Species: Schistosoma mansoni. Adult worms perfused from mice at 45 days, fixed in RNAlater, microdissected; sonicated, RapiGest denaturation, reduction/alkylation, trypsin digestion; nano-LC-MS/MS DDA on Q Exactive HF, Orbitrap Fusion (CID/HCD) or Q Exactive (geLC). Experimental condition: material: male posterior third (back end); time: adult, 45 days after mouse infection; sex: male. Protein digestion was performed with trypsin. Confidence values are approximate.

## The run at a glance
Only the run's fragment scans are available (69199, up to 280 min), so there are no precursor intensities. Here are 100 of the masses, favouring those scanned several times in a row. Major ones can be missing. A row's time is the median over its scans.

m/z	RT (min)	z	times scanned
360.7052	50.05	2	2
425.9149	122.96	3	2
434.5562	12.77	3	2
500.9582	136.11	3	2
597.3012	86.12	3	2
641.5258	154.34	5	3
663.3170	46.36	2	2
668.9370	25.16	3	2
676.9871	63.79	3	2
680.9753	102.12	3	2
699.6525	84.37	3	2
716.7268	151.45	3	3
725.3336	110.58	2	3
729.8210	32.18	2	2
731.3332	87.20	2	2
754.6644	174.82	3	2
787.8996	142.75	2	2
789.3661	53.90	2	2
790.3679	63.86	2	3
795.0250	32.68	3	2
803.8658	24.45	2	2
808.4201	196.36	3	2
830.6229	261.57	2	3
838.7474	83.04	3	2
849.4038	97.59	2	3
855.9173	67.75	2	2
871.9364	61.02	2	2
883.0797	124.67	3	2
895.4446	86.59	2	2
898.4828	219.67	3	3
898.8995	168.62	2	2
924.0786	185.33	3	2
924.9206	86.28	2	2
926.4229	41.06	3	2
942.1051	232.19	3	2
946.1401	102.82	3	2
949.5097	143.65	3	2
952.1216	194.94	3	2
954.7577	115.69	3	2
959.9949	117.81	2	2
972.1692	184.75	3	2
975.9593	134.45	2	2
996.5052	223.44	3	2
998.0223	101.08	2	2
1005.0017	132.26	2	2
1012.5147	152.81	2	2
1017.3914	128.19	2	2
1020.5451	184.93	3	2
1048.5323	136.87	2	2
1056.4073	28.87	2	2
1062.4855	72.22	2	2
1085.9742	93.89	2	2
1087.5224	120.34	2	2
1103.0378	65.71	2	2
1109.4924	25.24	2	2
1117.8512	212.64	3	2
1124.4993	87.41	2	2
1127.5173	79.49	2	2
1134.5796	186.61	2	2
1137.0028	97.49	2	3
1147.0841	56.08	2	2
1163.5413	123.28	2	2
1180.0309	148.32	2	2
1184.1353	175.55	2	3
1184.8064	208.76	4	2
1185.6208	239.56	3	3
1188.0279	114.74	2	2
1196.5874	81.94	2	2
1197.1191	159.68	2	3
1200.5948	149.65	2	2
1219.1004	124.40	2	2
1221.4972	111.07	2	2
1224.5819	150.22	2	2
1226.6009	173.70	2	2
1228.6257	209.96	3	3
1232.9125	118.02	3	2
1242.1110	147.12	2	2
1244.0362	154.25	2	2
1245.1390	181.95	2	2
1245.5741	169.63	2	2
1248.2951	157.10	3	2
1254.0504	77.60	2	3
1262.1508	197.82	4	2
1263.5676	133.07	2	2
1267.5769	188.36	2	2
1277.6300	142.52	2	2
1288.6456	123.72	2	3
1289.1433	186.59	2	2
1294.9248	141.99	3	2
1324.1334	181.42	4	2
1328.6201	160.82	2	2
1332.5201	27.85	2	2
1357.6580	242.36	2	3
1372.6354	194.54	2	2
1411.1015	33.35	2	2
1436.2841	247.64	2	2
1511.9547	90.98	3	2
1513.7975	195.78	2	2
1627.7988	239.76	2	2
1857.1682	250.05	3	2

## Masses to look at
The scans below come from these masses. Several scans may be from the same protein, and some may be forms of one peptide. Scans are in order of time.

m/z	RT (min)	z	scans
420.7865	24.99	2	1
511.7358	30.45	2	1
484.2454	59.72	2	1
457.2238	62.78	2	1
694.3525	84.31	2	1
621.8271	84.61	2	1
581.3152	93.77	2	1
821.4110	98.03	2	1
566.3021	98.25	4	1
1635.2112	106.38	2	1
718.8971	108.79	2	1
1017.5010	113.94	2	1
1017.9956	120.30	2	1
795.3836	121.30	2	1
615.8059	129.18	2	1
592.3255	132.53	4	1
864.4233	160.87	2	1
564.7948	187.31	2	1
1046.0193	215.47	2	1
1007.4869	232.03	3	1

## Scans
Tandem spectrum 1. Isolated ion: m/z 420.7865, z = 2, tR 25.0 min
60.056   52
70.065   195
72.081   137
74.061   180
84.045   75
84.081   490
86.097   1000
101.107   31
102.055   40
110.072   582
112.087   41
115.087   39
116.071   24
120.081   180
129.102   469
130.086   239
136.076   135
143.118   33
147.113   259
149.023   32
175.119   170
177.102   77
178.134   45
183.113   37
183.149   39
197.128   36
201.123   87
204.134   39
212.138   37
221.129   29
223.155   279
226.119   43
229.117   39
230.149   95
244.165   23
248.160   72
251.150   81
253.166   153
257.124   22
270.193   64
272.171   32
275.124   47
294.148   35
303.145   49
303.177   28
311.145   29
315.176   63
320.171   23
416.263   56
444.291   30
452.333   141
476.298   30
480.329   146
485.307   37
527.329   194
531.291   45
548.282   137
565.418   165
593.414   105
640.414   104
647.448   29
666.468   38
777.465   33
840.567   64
Peak annotations: imm(P) 70.065 | imm(T) 74.061 | imm(K-17) 84.081 | imm(L/I) 86.097 | imm(K) 101.107 | imm(R-17) 112.087 | y1-18 129.102 | y1-17 130.086 | y1 147.113 | y2-18 230.149 | y2 248.160 | b2-17 253.166 | b2 270.193 | a4 452.333 | b4 480.329 | a5 565.418 | b5 593.414 | precursor 840.567
Best match: LRPLLTK (prob. 98%)
Protein: Prominin (Prom) protein, putative (A0A5K4EMM8)

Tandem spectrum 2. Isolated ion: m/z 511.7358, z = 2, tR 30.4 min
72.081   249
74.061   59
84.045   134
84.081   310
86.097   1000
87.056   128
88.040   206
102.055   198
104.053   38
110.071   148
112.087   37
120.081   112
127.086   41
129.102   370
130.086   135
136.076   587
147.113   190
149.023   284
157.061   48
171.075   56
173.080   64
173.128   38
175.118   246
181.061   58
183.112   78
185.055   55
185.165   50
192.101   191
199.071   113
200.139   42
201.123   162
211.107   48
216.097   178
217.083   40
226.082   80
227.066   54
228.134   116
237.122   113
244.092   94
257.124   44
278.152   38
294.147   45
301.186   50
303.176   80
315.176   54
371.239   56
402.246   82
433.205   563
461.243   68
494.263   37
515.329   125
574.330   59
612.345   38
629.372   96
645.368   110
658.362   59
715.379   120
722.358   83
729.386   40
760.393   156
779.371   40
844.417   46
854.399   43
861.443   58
Peak annotations: imm(E-18) 84.045 | imm(K-17) 84.081 | imm(L/I) 86.097 | a1 87.056 | imm(E) 102.055 | imm(M) 104.053 | y1-18 129.102 | y1-17 130.086 | y1 147.113 | a2 216.097 | b2-18 226.082 | b2-17 227.066 | b2 244.092 | y2 294.147 | y4 494.263 | y6-64 658.362 | y7-64 715.379 | y6 722.358 | y7 779.371 | y8-64 844.417
Best match: NEGPMSLM(ox)K (prob. 90%) or NEGPM(ox)SLMK (prob. 10%)
The peaks do not settle the modification site.
Protein: ADP/ATP translocase (A0A3Q0KI71)

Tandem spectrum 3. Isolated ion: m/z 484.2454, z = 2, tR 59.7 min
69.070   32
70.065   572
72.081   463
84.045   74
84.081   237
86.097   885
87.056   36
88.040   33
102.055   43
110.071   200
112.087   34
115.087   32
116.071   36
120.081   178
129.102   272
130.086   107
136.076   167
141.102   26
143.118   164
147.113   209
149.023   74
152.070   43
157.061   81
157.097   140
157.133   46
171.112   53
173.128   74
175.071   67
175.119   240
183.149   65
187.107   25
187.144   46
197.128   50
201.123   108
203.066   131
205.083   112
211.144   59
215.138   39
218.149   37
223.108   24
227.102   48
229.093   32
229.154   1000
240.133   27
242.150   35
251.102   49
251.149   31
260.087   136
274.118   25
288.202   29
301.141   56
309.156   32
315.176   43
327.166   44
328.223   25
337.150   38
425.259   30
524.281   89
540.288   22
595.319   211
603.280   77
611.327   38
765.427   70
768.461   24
Peak annotations: imm(L/I) 86.097 | imm(D) 88.040 | imm(R-17) 112.087 | imm(Y) 136.076 | a2 175.071 | y1 175.119 | b2 203.066 | b3 260.087 | y5 595.319 | y7 765.427
Best match: SDGISGLYR (prob. 98%)
Protein: a variant or close relative of ADP/ATP translocase (A0A3Q0KI71)

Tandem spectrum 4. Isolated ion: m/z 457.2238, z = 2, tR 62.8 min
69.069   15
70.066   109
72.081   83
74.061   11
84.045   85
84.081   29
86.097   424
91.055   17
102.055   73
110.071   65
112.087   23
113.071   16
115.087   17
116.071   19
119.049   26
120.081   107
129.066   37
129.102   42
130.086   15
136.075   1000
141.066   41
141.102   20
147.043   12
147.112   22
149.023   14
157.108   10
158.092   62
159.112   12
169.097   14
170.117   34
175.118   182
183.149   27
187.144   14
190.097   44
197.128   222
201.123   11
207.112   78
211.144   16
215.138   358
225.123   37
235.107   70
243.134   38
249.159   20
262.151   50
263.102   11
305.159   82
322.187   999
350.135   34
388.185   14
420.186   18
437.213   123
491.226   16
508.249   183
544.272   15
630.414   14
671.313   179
Peak annotations: imm(E-18) 84.045 | imm(L/I) 86.097 | a1 102.055 | imm(R-17) 112.087 | imm(F) 120.081 | imm(Y) 136.075 | y1-18 157.108 | y1-17 158.092 | y1 175.118 | YA-28 internal 207.112 | a2 215.138 | b2-18 225.123 | YA internal 235.107 | b2 243.134 | DF internal 263.102 | y2-17 305.159 | y2 322.187 | YAD internal 350.135 | b3-18 388.185 | y3-17 420.186 | y3 437.213 | y4-17 491.226 | y4 508.249 | y5 671.313
Best match: ELYADFR (prob. 99%)
Protein: ADP/ATP translocase (A0A3Q0KI71)

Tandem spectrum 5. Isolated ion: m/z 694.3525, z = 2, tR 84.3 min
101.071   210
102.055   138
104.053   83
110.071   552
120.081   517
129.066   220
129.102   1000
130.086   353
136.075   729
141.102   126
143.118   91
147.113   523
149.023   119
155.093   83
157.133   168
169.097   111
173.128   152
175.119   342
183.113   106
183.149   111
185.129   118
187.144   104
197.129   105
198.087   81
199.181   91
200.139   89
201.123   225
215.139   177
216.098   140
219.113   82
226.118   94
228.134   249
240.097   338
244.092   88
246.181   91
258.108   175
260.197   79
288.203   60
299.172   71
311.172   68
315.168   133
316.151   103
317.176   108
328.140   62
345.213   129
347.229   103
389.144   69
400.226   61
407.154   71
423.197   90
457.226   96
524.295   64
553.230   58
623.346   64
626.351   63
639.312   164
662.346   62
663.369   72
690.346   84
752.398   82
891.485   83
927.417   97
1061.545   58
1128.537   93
Peak annotations: imm(Q) 101.071 | imm(E) 102.055 | imm(M) 104.053 | imm(F) 120.081 | y1-18 129.102 | y1-17 130.086 | imm(Y) 136.075 | y1 147.113 | y2 260.197 | y3 347.229 | DQY internal 407.154 | y5 623.346
Best match: KMDQYVFESLK (prob. 99%)
Protein: Prominin (Prom) protein, putative (A0A5K4EMM8)

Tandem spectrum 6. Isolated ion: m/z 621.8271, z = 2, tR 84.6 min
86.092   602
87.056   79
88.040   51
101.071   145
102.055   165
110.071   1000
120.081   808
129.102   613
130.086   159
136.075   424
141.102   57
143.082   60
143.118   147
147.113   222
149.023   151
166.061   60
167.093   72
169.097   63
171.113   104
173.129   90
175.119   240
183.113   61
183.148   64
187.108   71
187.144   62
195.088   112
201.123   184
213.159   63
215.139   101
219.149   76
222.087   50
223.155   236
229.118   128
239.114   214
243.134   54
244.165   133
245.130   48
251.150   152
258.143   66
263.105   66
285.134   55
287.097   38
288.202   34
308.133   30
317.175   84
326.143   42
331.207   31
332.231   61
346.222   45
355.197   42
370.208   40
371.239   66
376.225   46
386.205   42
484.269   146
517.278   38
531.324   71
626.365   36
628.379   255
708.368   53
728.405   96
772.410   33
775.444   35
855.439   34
Peak annotations: y1-18 102.055 | imm(H) 110.071 | imm(F) 120.081 | y2-18 215.139 | b2 239.114 | b3-18 308.133 | b3 326.143 | y3 370.208 | y4 517.278 | b7-18 708.368 | b8-18 855.439
Best match: THSVSLTFHLT (prob. 90%)
Protein: Uncharacterized protein (A0A5K4FA10)

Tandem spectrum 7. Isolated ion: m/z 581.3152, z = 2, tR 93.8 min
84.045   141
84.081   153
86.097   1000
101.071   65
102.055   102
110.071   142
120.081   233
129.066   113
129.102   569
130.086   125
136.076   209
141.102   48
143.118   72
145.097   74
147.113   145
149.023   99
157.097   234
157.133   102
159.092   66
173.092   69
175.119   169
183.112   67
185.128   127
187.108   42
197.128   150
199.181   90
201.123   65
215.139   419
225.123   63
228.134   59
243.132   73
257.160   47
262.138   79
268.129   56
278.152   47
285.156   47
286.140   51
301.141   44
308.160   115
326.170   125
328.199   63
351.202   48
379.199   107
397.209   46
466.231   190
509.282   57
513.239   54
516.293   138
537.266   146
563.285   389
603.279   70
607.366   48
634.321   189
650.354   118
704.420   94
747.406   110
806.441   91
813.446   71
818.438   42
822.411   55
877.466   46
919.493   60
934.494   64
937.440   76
Peak annotations: imm(K-17) 84.081 | imm(L/I) 86.097 | imm(F) 120.081 | a2 129.102 | y1-17 130.086 | y1 147.113 | b2 157.097 | b3 228.134 | a4 257.160 | y2 262.138 | b4 285.156 | y4 466.231 | y5 537.266 | y6 650.354 | y8 806.441 | y9 877.466 | y10 934.494
Best match: GVAGAGVLAGFDK (prob. 99%)
Protein: ADP/ATP translocase (A0A3Q0KI71)
Probably mixed in: EITALAPSTMK/2 at m/z 581.31, with b2 243.132 | y2 278.152 | y3 379.199 | y5 563.285 | y6 634.321 | y7 747.406 | y8 818.438 | y9 919.493

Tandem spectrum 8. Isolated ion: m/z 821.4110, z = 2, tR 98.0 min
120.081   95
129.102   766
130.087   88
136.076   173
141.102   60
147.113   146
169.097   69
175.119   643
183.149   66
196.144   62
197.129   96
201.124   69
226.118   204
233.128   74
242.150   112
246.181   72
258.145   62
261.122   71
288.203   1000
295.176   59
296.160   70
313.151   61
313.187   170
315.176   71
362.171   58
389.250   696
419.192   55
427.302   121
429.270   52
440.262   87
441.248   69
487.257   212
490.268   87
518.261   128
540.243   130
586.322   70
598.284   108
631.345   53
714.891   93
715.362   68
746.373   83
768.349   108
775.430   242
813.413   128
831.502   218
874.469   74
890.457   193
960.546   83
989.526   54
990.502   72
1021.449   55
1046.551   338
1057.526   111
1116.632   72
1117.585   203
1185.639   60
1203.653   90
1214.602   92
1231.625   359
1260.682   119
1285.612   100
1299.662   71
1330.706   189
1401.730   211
Peak annotations: imm(Y) 136.076 | y1 175.119 | a2 201.124 | TGV internal 258.145 | y2 288.203 | PYT internal 362.171 | y3 389.250 | PYTG internal 419.192 | KPYT internal 490.268 | PYTGV internal 518.261 | y4 540.243 | PYTGVI internal 631.345 | y6 768.349 | b8 874.469 | y11 1285.612
Best match: LDKPYTGVIDC(triox)TLR (prob. 40%)
Protein: ADP/ATP translocase (A0A3Q0KI71), if the peptide is right

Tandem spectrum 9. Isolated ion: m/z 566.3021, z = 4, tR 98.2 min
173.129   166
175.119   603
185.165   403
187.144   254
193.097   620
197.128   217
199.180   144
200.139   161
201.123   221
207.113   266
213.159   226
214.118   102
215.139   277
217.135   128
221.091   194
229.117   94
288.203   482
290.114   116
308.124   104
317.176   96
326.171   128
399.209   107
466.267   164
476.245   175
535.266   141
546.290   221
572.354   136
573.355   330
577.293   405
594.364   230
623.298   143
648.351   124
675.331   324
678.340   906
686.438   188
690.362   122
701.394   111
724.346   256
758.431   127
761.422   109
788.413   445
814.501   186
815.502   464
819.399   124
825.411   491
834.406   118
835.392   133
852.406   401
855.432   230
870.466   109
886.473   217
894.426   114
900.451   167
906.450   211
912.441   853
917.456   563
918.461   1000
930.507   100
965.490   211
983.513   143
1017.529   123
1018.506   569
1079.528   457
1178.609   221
Peak annotations: y1 175.119 | y3 399.209 | b6 594.364 | y5 623.298 | y6 724.346 | b14-17^2+ 761.422 | y7-18 834.406 | y7-17 835.392 | y7 852.406 | b8 870.466 | y8 965.490 | y9 1079.528 | y10 1178.609
Best match: KPPTAVFETLVNIQTSHHSR (prob. 99%)
Protein: Prominin (Prom) protein, putative (A0A5K4EMM8)
Probably mixed in: GYSFTTTAER/2 at m/z 566.77, with b2 221.091 | b3 308.124 | y4 476.245 | y5 577.293 | y6 678.340 | y7 825.411 | y8 912.441

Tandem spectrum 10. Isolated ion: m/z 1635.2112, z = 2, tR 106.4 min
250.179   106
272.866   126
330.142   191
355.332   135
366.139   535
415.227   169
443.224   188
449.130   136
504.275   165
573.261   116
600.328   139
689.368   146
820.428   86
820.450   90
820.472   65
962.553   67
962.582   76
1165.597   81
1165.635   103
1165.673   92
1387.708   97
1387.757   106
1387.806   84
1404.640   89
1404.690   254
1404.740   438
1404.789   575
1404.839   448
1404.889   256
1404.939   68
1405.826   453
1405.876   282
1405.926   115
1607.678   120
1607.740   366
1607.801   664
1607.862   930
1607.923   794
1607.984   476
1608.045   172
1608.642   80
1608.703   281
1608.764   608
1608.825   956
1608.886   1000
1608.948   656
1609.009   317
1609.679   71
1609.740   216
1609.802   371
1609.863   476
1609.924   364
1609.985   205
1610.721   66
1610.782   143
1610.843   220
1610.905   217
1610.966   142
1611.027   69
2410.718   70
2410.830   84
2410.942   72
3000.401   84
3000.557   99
Peak annotations: nothing assigned
Best match: not identified

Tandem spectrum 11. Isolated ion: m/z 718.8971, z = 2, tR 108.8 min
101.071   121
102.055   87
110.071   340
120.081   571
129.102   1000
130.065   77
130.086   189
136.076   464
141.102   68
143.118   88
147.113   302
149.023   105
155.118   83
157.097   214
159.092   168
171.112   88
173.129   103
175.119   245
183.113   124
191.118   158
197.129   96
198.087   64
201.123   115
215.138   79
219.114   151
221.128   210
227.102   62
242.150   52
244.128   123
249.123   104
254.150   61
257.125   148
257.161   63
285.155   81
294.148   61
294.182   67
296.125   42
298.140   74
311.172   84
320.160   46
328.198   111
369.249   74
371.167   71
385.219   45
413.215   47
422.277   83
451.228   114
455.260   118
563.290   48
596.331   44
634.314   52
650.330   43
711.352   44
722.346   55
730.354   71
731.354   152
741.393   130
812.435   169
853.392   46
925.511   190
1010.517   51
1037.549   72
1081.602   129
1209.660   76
Compared with scan 7, this peptide measures about 275.16 Da heavier. Shared peaks include that scan's b2, b4 and y1. Shifted by that mass: scan 7's y4 to 741.393 (y6 here), y5 to 812.435 (y7 here), y6 to 925.511 (y8 here), y8 to 1081.602 (y10 here), y10 to 1209.660 (y12 here).
Peak annotations: imm(F) 120.081 | a2 129.102 | y1-17 130.086 | y1 147.113 | b2 157.097 | LAG internal 242.150 | AGAG internal 257.125 | a4 257.161 | b4 285.155 | y2 294.182 | a6 385.219 | b6 413.215 | y3 422.277 | y12-18^2+ 596.331 | y6 741.393 | y7 812.435 | y8 925.511 | y10 1081.602 | y12 1209.660
Best match: GVAGAGVLAGFDKFK (prob. 99%)
Protein: ADP/ATP translocase (A0A3Q0KI71)

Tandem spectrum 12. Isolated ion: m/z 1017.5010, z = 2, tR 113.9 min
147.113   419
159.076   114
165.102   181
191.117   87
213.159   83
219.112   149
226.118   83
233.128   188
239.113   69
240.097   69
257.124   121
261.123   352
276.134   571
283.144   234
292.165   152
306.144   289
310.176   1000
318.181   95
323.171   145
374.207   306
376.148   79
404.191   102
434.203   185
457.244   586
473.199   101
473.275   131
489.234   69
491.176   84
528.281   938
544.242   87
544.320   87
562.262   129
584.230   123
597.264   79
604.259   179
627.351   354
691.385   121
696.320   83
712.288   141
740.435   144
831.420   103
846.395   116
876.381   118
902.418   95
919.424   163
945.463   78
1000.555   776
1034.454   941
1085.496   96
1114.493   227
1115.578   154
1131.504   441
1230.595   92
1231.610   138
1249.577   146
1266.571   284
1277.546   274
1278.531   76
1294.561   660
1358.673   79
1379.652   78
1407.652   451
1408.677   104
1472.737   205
Peak annotations: y1 147.113 | b2 159.076 | AF-28 internal 191.117 | LV internal 213.159 | AF internal 219.112 | PY-28 internal 233.128 | QQ internal 257.124 | PY internal 261.123 | FQ internal 276.134 | y2-18 292.165 | b3 306.144 | y2 310.176 | VAF internal 318.181 | PYL internal 374.207 | DPY internal 376.148 | FQQ internal 404.191 | b4 434.203 | y3 457.244 | NKDD internal 473.199 | PYLV internal 473.275 | DPYL internal 489.234 | DDPY internal 491.176 | y4 528.281 | b5 562.262 | y5 627.351 | PYLVAF internal 691.385 | y6 740.435 | b8 919.424 | y8 1000.555 | b9 1034.454 | y9 1115.578 | b10 1131.504 | y10 1230.595 | a11 1266.571 | b11-17 1277.546 | b11 1294.561 | a12 1379.652 | b12 1407.652 | y12 1472.737
Best match: SAFQQNKDDPYLVAFYK (prob. 99%)
Protein: ADP/ATP translocase (A0A3Q0KI71)

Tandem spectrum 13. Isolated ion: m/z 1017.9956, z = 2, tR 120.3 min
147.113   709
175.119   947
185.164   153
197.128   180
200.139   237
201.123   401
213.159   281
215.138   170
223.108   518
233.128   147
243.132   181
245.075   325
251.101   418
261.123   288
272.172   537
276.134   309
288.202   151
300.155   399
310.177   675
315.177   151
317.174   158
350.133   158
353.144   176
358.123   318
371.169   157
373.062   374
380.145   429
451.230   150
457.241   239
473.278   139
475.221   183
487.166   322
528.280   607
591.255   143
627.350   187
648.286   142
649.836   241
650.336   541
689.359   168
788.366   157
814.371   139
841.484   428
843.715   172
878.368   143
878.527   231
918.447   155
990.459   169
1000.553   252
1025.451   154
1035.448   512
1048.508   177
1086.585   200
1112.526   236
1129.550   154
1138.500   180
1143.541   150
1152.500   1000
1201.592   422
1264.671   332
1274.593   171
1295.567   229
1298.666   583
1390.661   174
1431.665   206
Peak annotations: y1 147.113 | y2 310.177 | y3 457.241 | y4 528.280 | y5 627.350 | b11^2+ 648.286 | b7-17 788.366 | y8 1000.553 | b9 1035.448 | b11 1295.567
Best match: SAFQQN(deam)KDDPYLVAFYK (prob. 45%) or SAFQQ(deam)NKDDPYLVAFYK (prob. 20%) or SAFQ(deam)QNKDDPYLVAFYK (prob. 15%)
The peaks do not settle the modification site.
Protein: ADP/ATP translocase (A0A3Q0KI71), if the peptide is right

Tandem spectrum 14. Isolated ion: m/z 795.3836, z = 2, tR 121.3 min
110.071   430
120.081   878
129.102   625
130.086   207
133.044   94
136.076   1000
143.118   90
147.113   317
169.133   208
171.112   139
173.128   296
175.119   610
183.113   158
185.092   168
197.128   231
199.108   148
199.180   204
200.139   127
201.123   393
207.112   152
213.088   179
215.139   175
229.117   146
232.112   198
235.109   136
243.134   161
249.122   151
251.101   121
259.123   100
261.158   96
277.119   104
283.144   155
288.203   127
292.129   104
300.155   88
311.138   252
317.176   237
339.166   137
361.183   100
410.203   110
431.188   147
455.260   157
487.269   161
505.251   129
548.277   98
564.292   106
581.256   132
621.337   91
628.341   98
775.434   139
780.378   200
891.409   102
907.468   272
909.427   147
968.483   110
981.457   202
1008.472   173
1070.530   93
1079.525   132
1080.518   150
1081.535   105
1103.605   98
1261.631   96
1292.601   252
Peak annotations: imm(F) 120.081 | y1-18 129.102 | y1-17 130.086 | imm(Y) 136.076 | y1 147.113 | a2 173.128 | b2-18 183.113 | b2 201.123 | AVE internal 300.155 | b5-18 564.292 | y8 780.378 | y9-18 891.409 | y9 909.427 | y10 1008.472 | y11 1079.525
Best match: SIFYAVEGSLSDSSK (prob. 90%)
Protein: Prominin (Prom) protein, putative (A0A5K4EMM8)

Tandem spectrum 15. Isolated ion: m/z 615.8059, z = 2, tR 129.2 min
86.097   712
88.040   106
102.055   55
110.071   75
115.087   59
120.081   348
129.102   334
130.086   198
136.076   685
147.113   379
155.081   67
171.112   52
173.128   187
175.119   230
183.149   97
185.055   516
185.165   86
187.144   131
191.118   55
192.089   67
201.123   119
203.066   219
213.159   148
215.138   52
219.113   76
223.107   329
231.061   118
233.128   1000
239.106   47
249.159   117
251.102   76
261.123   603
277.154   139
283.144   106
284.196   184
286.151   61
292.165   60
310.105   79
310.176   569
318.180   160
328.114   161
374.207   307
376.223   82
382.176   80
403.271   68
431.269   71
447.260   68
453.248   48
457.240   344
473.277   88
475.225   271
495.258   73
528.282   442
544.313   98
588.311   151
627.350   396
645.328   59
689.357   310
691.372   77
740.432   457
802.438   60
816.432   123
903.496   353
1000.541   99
Compared with scan 12, the neutral mass is about 803.39 Da lighter. Recurring here: scan 12's y1, y2, y3, y4, y5, y6 and y8. Moved by the same mass: scan 12's b9 to 231.061 (b2 here), b10 to 328.114 (b3 here).
Peak annotations: imm(L/I) 86.097 | a1 88.040 | imm(F) 120.081 | y1-18 129.102 | y1-17 130.086 | imm(Y) 136.076 | y1 147.113 | VA internal 171.112 | LV-28 internal 185.165 | AF-28 internal 191.118 | a2 203.066 | LV internal 213.159 | AF internal 219.113 | b2 231.061 | PY-28 internal 233.128 | YL-28 internal 249.159 | PY internal 261.123 | YL internal 277.154 | LVA internal 284.196 | y2-18 292.165 | b3-18 310.105 | y2 310.176 | VAF internal 318.180 | b3 328.114 | PYL internal 374.207 | YLV internal 376.223 | AFY internal 382.176 | YLVA internal 447.260 | y3 457.240 | PYLV internal 473.277 | y4 528.282 | PYLVA internal 544.313 | y5 627.350 | y6 740.432 | y7 903.496 | y8 1000.541
Best match: DDPYLVAFYK (prob. 99%)
Protein: ADP/ATP translocase (A0A3Q0KI71)

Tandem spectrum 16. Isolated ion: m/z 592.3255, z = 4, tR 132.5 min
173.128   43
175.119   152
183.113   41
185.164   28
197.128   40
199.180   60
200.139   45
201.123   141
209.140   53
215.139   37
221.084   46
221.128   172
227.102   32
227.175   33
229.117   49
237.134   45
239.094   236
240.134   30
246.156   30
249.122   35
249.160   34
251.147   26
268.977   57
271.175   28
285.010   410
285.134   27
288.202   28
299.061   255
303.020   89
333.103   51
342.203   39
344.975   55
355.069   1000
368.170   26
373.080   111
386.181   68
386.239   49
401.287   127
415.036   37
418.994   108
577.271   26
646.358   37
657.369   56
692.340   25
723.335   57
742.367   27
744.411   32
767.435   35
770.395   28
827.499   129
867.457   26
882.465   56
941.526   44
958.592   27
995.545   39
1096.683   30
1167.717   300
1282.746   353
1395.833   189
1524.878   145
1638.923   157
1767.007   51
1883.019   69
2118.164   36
Peak annotations: y1 175.119 | a2 221.128 | b2 249.122 | y2-17 271.175 | y2 288.202 | LDI internal 342.203 | b3-18 368.170 | b3 386.181 | y3 401.287 | b12^2+ 692.340 | b13^2+ 770.395 | y7 827.499 | y16^2+ 941.526 | y9 1096.683 | y10 1167.717 | y11 1282.746 | y12 1395.833 | y13 1524.878 | y14 1638.923 | y15 1767.007 | y18 2118.164
Best match: TFHVDKNELDAIRPTLDIIR (prob. 99%)
Protein: Prominin (Prom) protein, putative (A0A5K4EMM8)

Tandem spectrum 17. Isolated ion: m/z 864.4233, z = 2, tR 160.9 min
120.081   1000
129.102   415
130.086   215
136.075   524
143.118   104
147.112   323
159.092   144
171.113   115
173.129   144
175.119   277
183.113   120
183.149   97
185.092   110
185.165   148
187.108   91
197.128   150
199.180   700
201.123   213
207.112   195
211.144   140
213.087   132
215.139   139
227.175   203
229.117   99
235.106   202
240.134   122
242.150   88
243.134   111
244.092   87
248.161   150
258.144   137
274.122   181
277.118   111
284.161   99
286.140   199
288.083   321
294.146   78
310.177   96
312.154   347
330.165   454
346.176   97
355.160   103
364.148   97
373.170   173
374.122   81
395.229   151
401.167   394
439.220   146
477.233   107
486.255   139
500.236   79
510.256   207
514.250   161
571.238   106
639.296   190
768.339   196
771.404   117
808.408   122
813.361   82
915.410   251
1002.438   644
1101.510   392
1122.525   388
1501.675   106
Peak annotations: imm(F) 120.081 | y1-18 129.102 | y1-17 130.086 | y1 147.112 | a2 199.180 | b2 227.175 | y2 248.161 | DGL internal 286.140 | DDG internal 288.083 | SFE internal 364.148 | EED internal 374.122 | y3 395.229 | IDDG internal 401.167 | b4-18 439.220 | a5 486.255 | y4 510.256 | b5 514.250 | y5 639.296 | y6 768.339 | y7 915.410 | y8 1002.438 | y9 1101.510 | y13 1501.675
Best match: IIDDGLVSFEEDFTK (prob. 99%)
Protein: Prominin (Prom) protein, putative (A0A5K4EMM8)

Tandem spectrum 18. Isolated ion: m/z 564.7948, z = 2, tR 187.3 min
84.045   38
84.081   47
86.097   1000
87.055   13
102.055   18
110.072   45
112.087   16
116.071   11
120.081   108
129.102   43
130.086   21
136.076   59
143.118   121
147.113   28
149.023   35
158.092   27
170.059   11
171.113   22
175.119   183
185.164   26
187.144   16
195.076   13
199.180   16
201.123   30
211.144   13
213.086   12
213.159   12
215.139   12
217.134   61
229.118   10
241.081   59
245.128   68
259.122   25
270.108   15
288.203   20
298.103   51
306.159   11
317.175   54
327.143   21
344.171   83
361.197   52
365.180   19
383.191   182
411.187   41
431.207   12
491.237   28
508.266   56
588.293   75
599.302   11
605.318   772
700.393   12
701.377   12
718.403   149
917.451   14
Peak annotations: a1 84.045 | imm(L/I) 86.097 | imm(E) 102.055 | imm(R-17) 112.087 | imm(F) 120.081 | GL-28 internal 143.118 | y1-17 158.092 | GL internal 171.113 | y1 175.119 | LP internal 211.144 | a2 213.086 | PF-28 internal 217.134 | b2 241.081 | PF internal 245.128 | a3 270.108 | b3 298.103 | y2-17 344.171 | y2 361.197 | a4 383.191 | b4 411.187 | PFW internal 431.207 | y3-17 491.237 | y3 508.266 | y4-17 588.293 | y4 605.318 | y5-17 701.377 | y5 718.403
Best match: (pyro)-QEGLLPFWR (prob. 50%) or (pyro)-QEGILPFWR (prob. 50%)
Mass alone cannot separate the I and L versions.
Protein: ADP/ATP translocase (A0A3Q0KI71)

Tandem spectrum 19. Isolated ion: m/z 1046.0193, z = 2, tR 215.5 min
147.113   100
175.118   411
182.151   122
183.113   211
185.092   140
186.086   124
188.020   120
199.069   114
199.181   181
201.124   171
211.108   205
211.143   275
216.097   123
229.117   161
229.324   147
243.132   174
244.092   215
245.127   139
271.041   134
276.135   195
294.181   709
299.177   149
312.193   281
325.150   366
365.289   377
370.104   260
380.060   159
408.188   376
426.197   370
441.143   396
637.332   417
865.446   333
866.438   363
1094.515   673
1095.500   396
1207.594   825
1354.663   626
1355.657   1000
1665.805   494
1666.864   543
Peak annotations: y1 175.118 | a2 183.113 | ID-28 internal 201.124 | b2 211.108 | PL internal 211.143 | NT internal 216.097 | ID internal 229.117 | y2-17 245.127 | TPL-18 internal 294.181 | TPL internal 312.193 | b3 325.150 | b4-18 408.188 | b4 426.197 | y5 637.332 | y7 865.446 | b8-18 866.438 | y9 1094.515 | y10 1207.594 | y11 1354.663 | y11 M+1 1355.657
Best match: (pyro)-QVNTPLTFIDNLDEFVSR (prob. 99%)
Protein: Prominin (Prom) protein, putative (A0A5K4EMM8)

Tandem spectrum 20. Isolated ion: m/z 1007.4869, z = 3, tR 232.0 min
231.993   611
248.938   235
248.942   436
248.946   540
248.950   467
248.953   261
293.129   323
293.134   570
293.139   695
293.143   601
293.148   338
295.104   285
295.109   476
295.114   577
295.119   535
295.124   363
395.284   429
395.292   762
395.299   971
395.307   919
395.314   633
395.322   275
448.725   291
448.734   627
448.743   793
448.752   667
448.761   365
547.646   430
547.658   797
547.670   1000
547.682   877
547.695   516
Peak annotations: nothing assigned
Best match: no confident match

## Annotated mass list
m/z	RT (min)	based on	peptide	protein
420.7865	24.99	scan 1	LRPLLTK	Prominin (Prom) protein, putative (A0A5K4EMM8)
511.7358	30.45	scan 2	NEGPMSLM(ox)K (site uncertain)	ADP/ATP translocase (A0A3Q0KI71)
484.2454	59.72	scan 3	SDGISGLYR	a variant or close relative of ADP/ATP translocase (A0A3Q0KI71)
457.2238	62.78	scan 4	ELYADFR	ADP/ATP translocase (A0A3Q0KI71)
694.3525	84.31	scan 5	KMDQYVFESLK	Prominin (Prom) protein, putative (A0A5K4EMM8)
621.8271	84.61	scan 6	THSVSLTFHLT	Uncharacterized protein (A0A5K4FA10)
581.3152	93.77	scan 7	GVAGAGVLAGFDK	ADP/ATP translocase (A0A3Q0KI71)
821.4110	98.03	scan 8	LDKPYTGVIDC(triox)TLR (only a guess)	ADP/ATP translocase (A0A3Q0KI71), if the peptide is right
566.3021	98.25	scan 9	KPPTAVFETLVNIQTSHHSR	Prominin (Prom) protein, putative (A0A5K4EMM8)
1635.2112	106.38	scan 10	not assigned	-
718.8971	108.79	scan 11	GVAGAGVLAGFDKFK	ADP/ATP translocase (A0A3Q0KI71)
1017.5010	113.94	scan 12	SAFQQNKDDPYLVAFYK	ADP/ATP translocase (A0A3Q0KI71)
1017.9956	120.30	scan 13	SAFQQN(deam)KDDPYLVAFYK (only a guess)	ADP/ATP translocase (A0A3Q0KI71), if the peptide is right
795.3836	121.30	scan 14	SIFYAVEGSLSDSSK	Prominin (Prom) protein, putative (A0A5K4EMM8)
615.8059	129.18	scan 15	DDPYLVAFYK	ADP/ATP translocase (A0A3Q0KI71)
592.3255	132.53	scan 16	TFHVDKNELDAIRPTLDIIR	Prominin (Prom) protein, putative (A0A5K4EMM8)
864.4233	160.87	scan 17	IIDDGLVSFEEDFTK	Prominin (Prom) protein, putative (A0A5K4EMM8)
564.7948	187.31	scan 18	(pyro)-QEGLLPFWR (I or L uncertain)	ADP/ATP translocase (A0A3Q0KI71)
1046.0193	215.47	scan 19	(pyro)-QVNTPLTFIDNLDEFVSR	Prominin (Prom) protein, putative (A0A5K4EMM8)
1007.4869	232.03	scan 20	not assigned	-

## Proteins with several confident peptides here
- Scans 1, 5, 9, 14, 16, 17 and 19: 7 peptides of Prominin (Prom) protein, putative (A0A5K4EMM8). These scans cover residues 59-78, 221-235, 518-543, 546-565, 647-664 and 737-743 of its 891 residues.
- Scans 2, 3, 4, 7, 11, 12, 15 and 18: 8 peptides of ADP/ATP translocase (A0A3Q0KI71) or of its close relatives. Scans 8 and 13 may belong here too.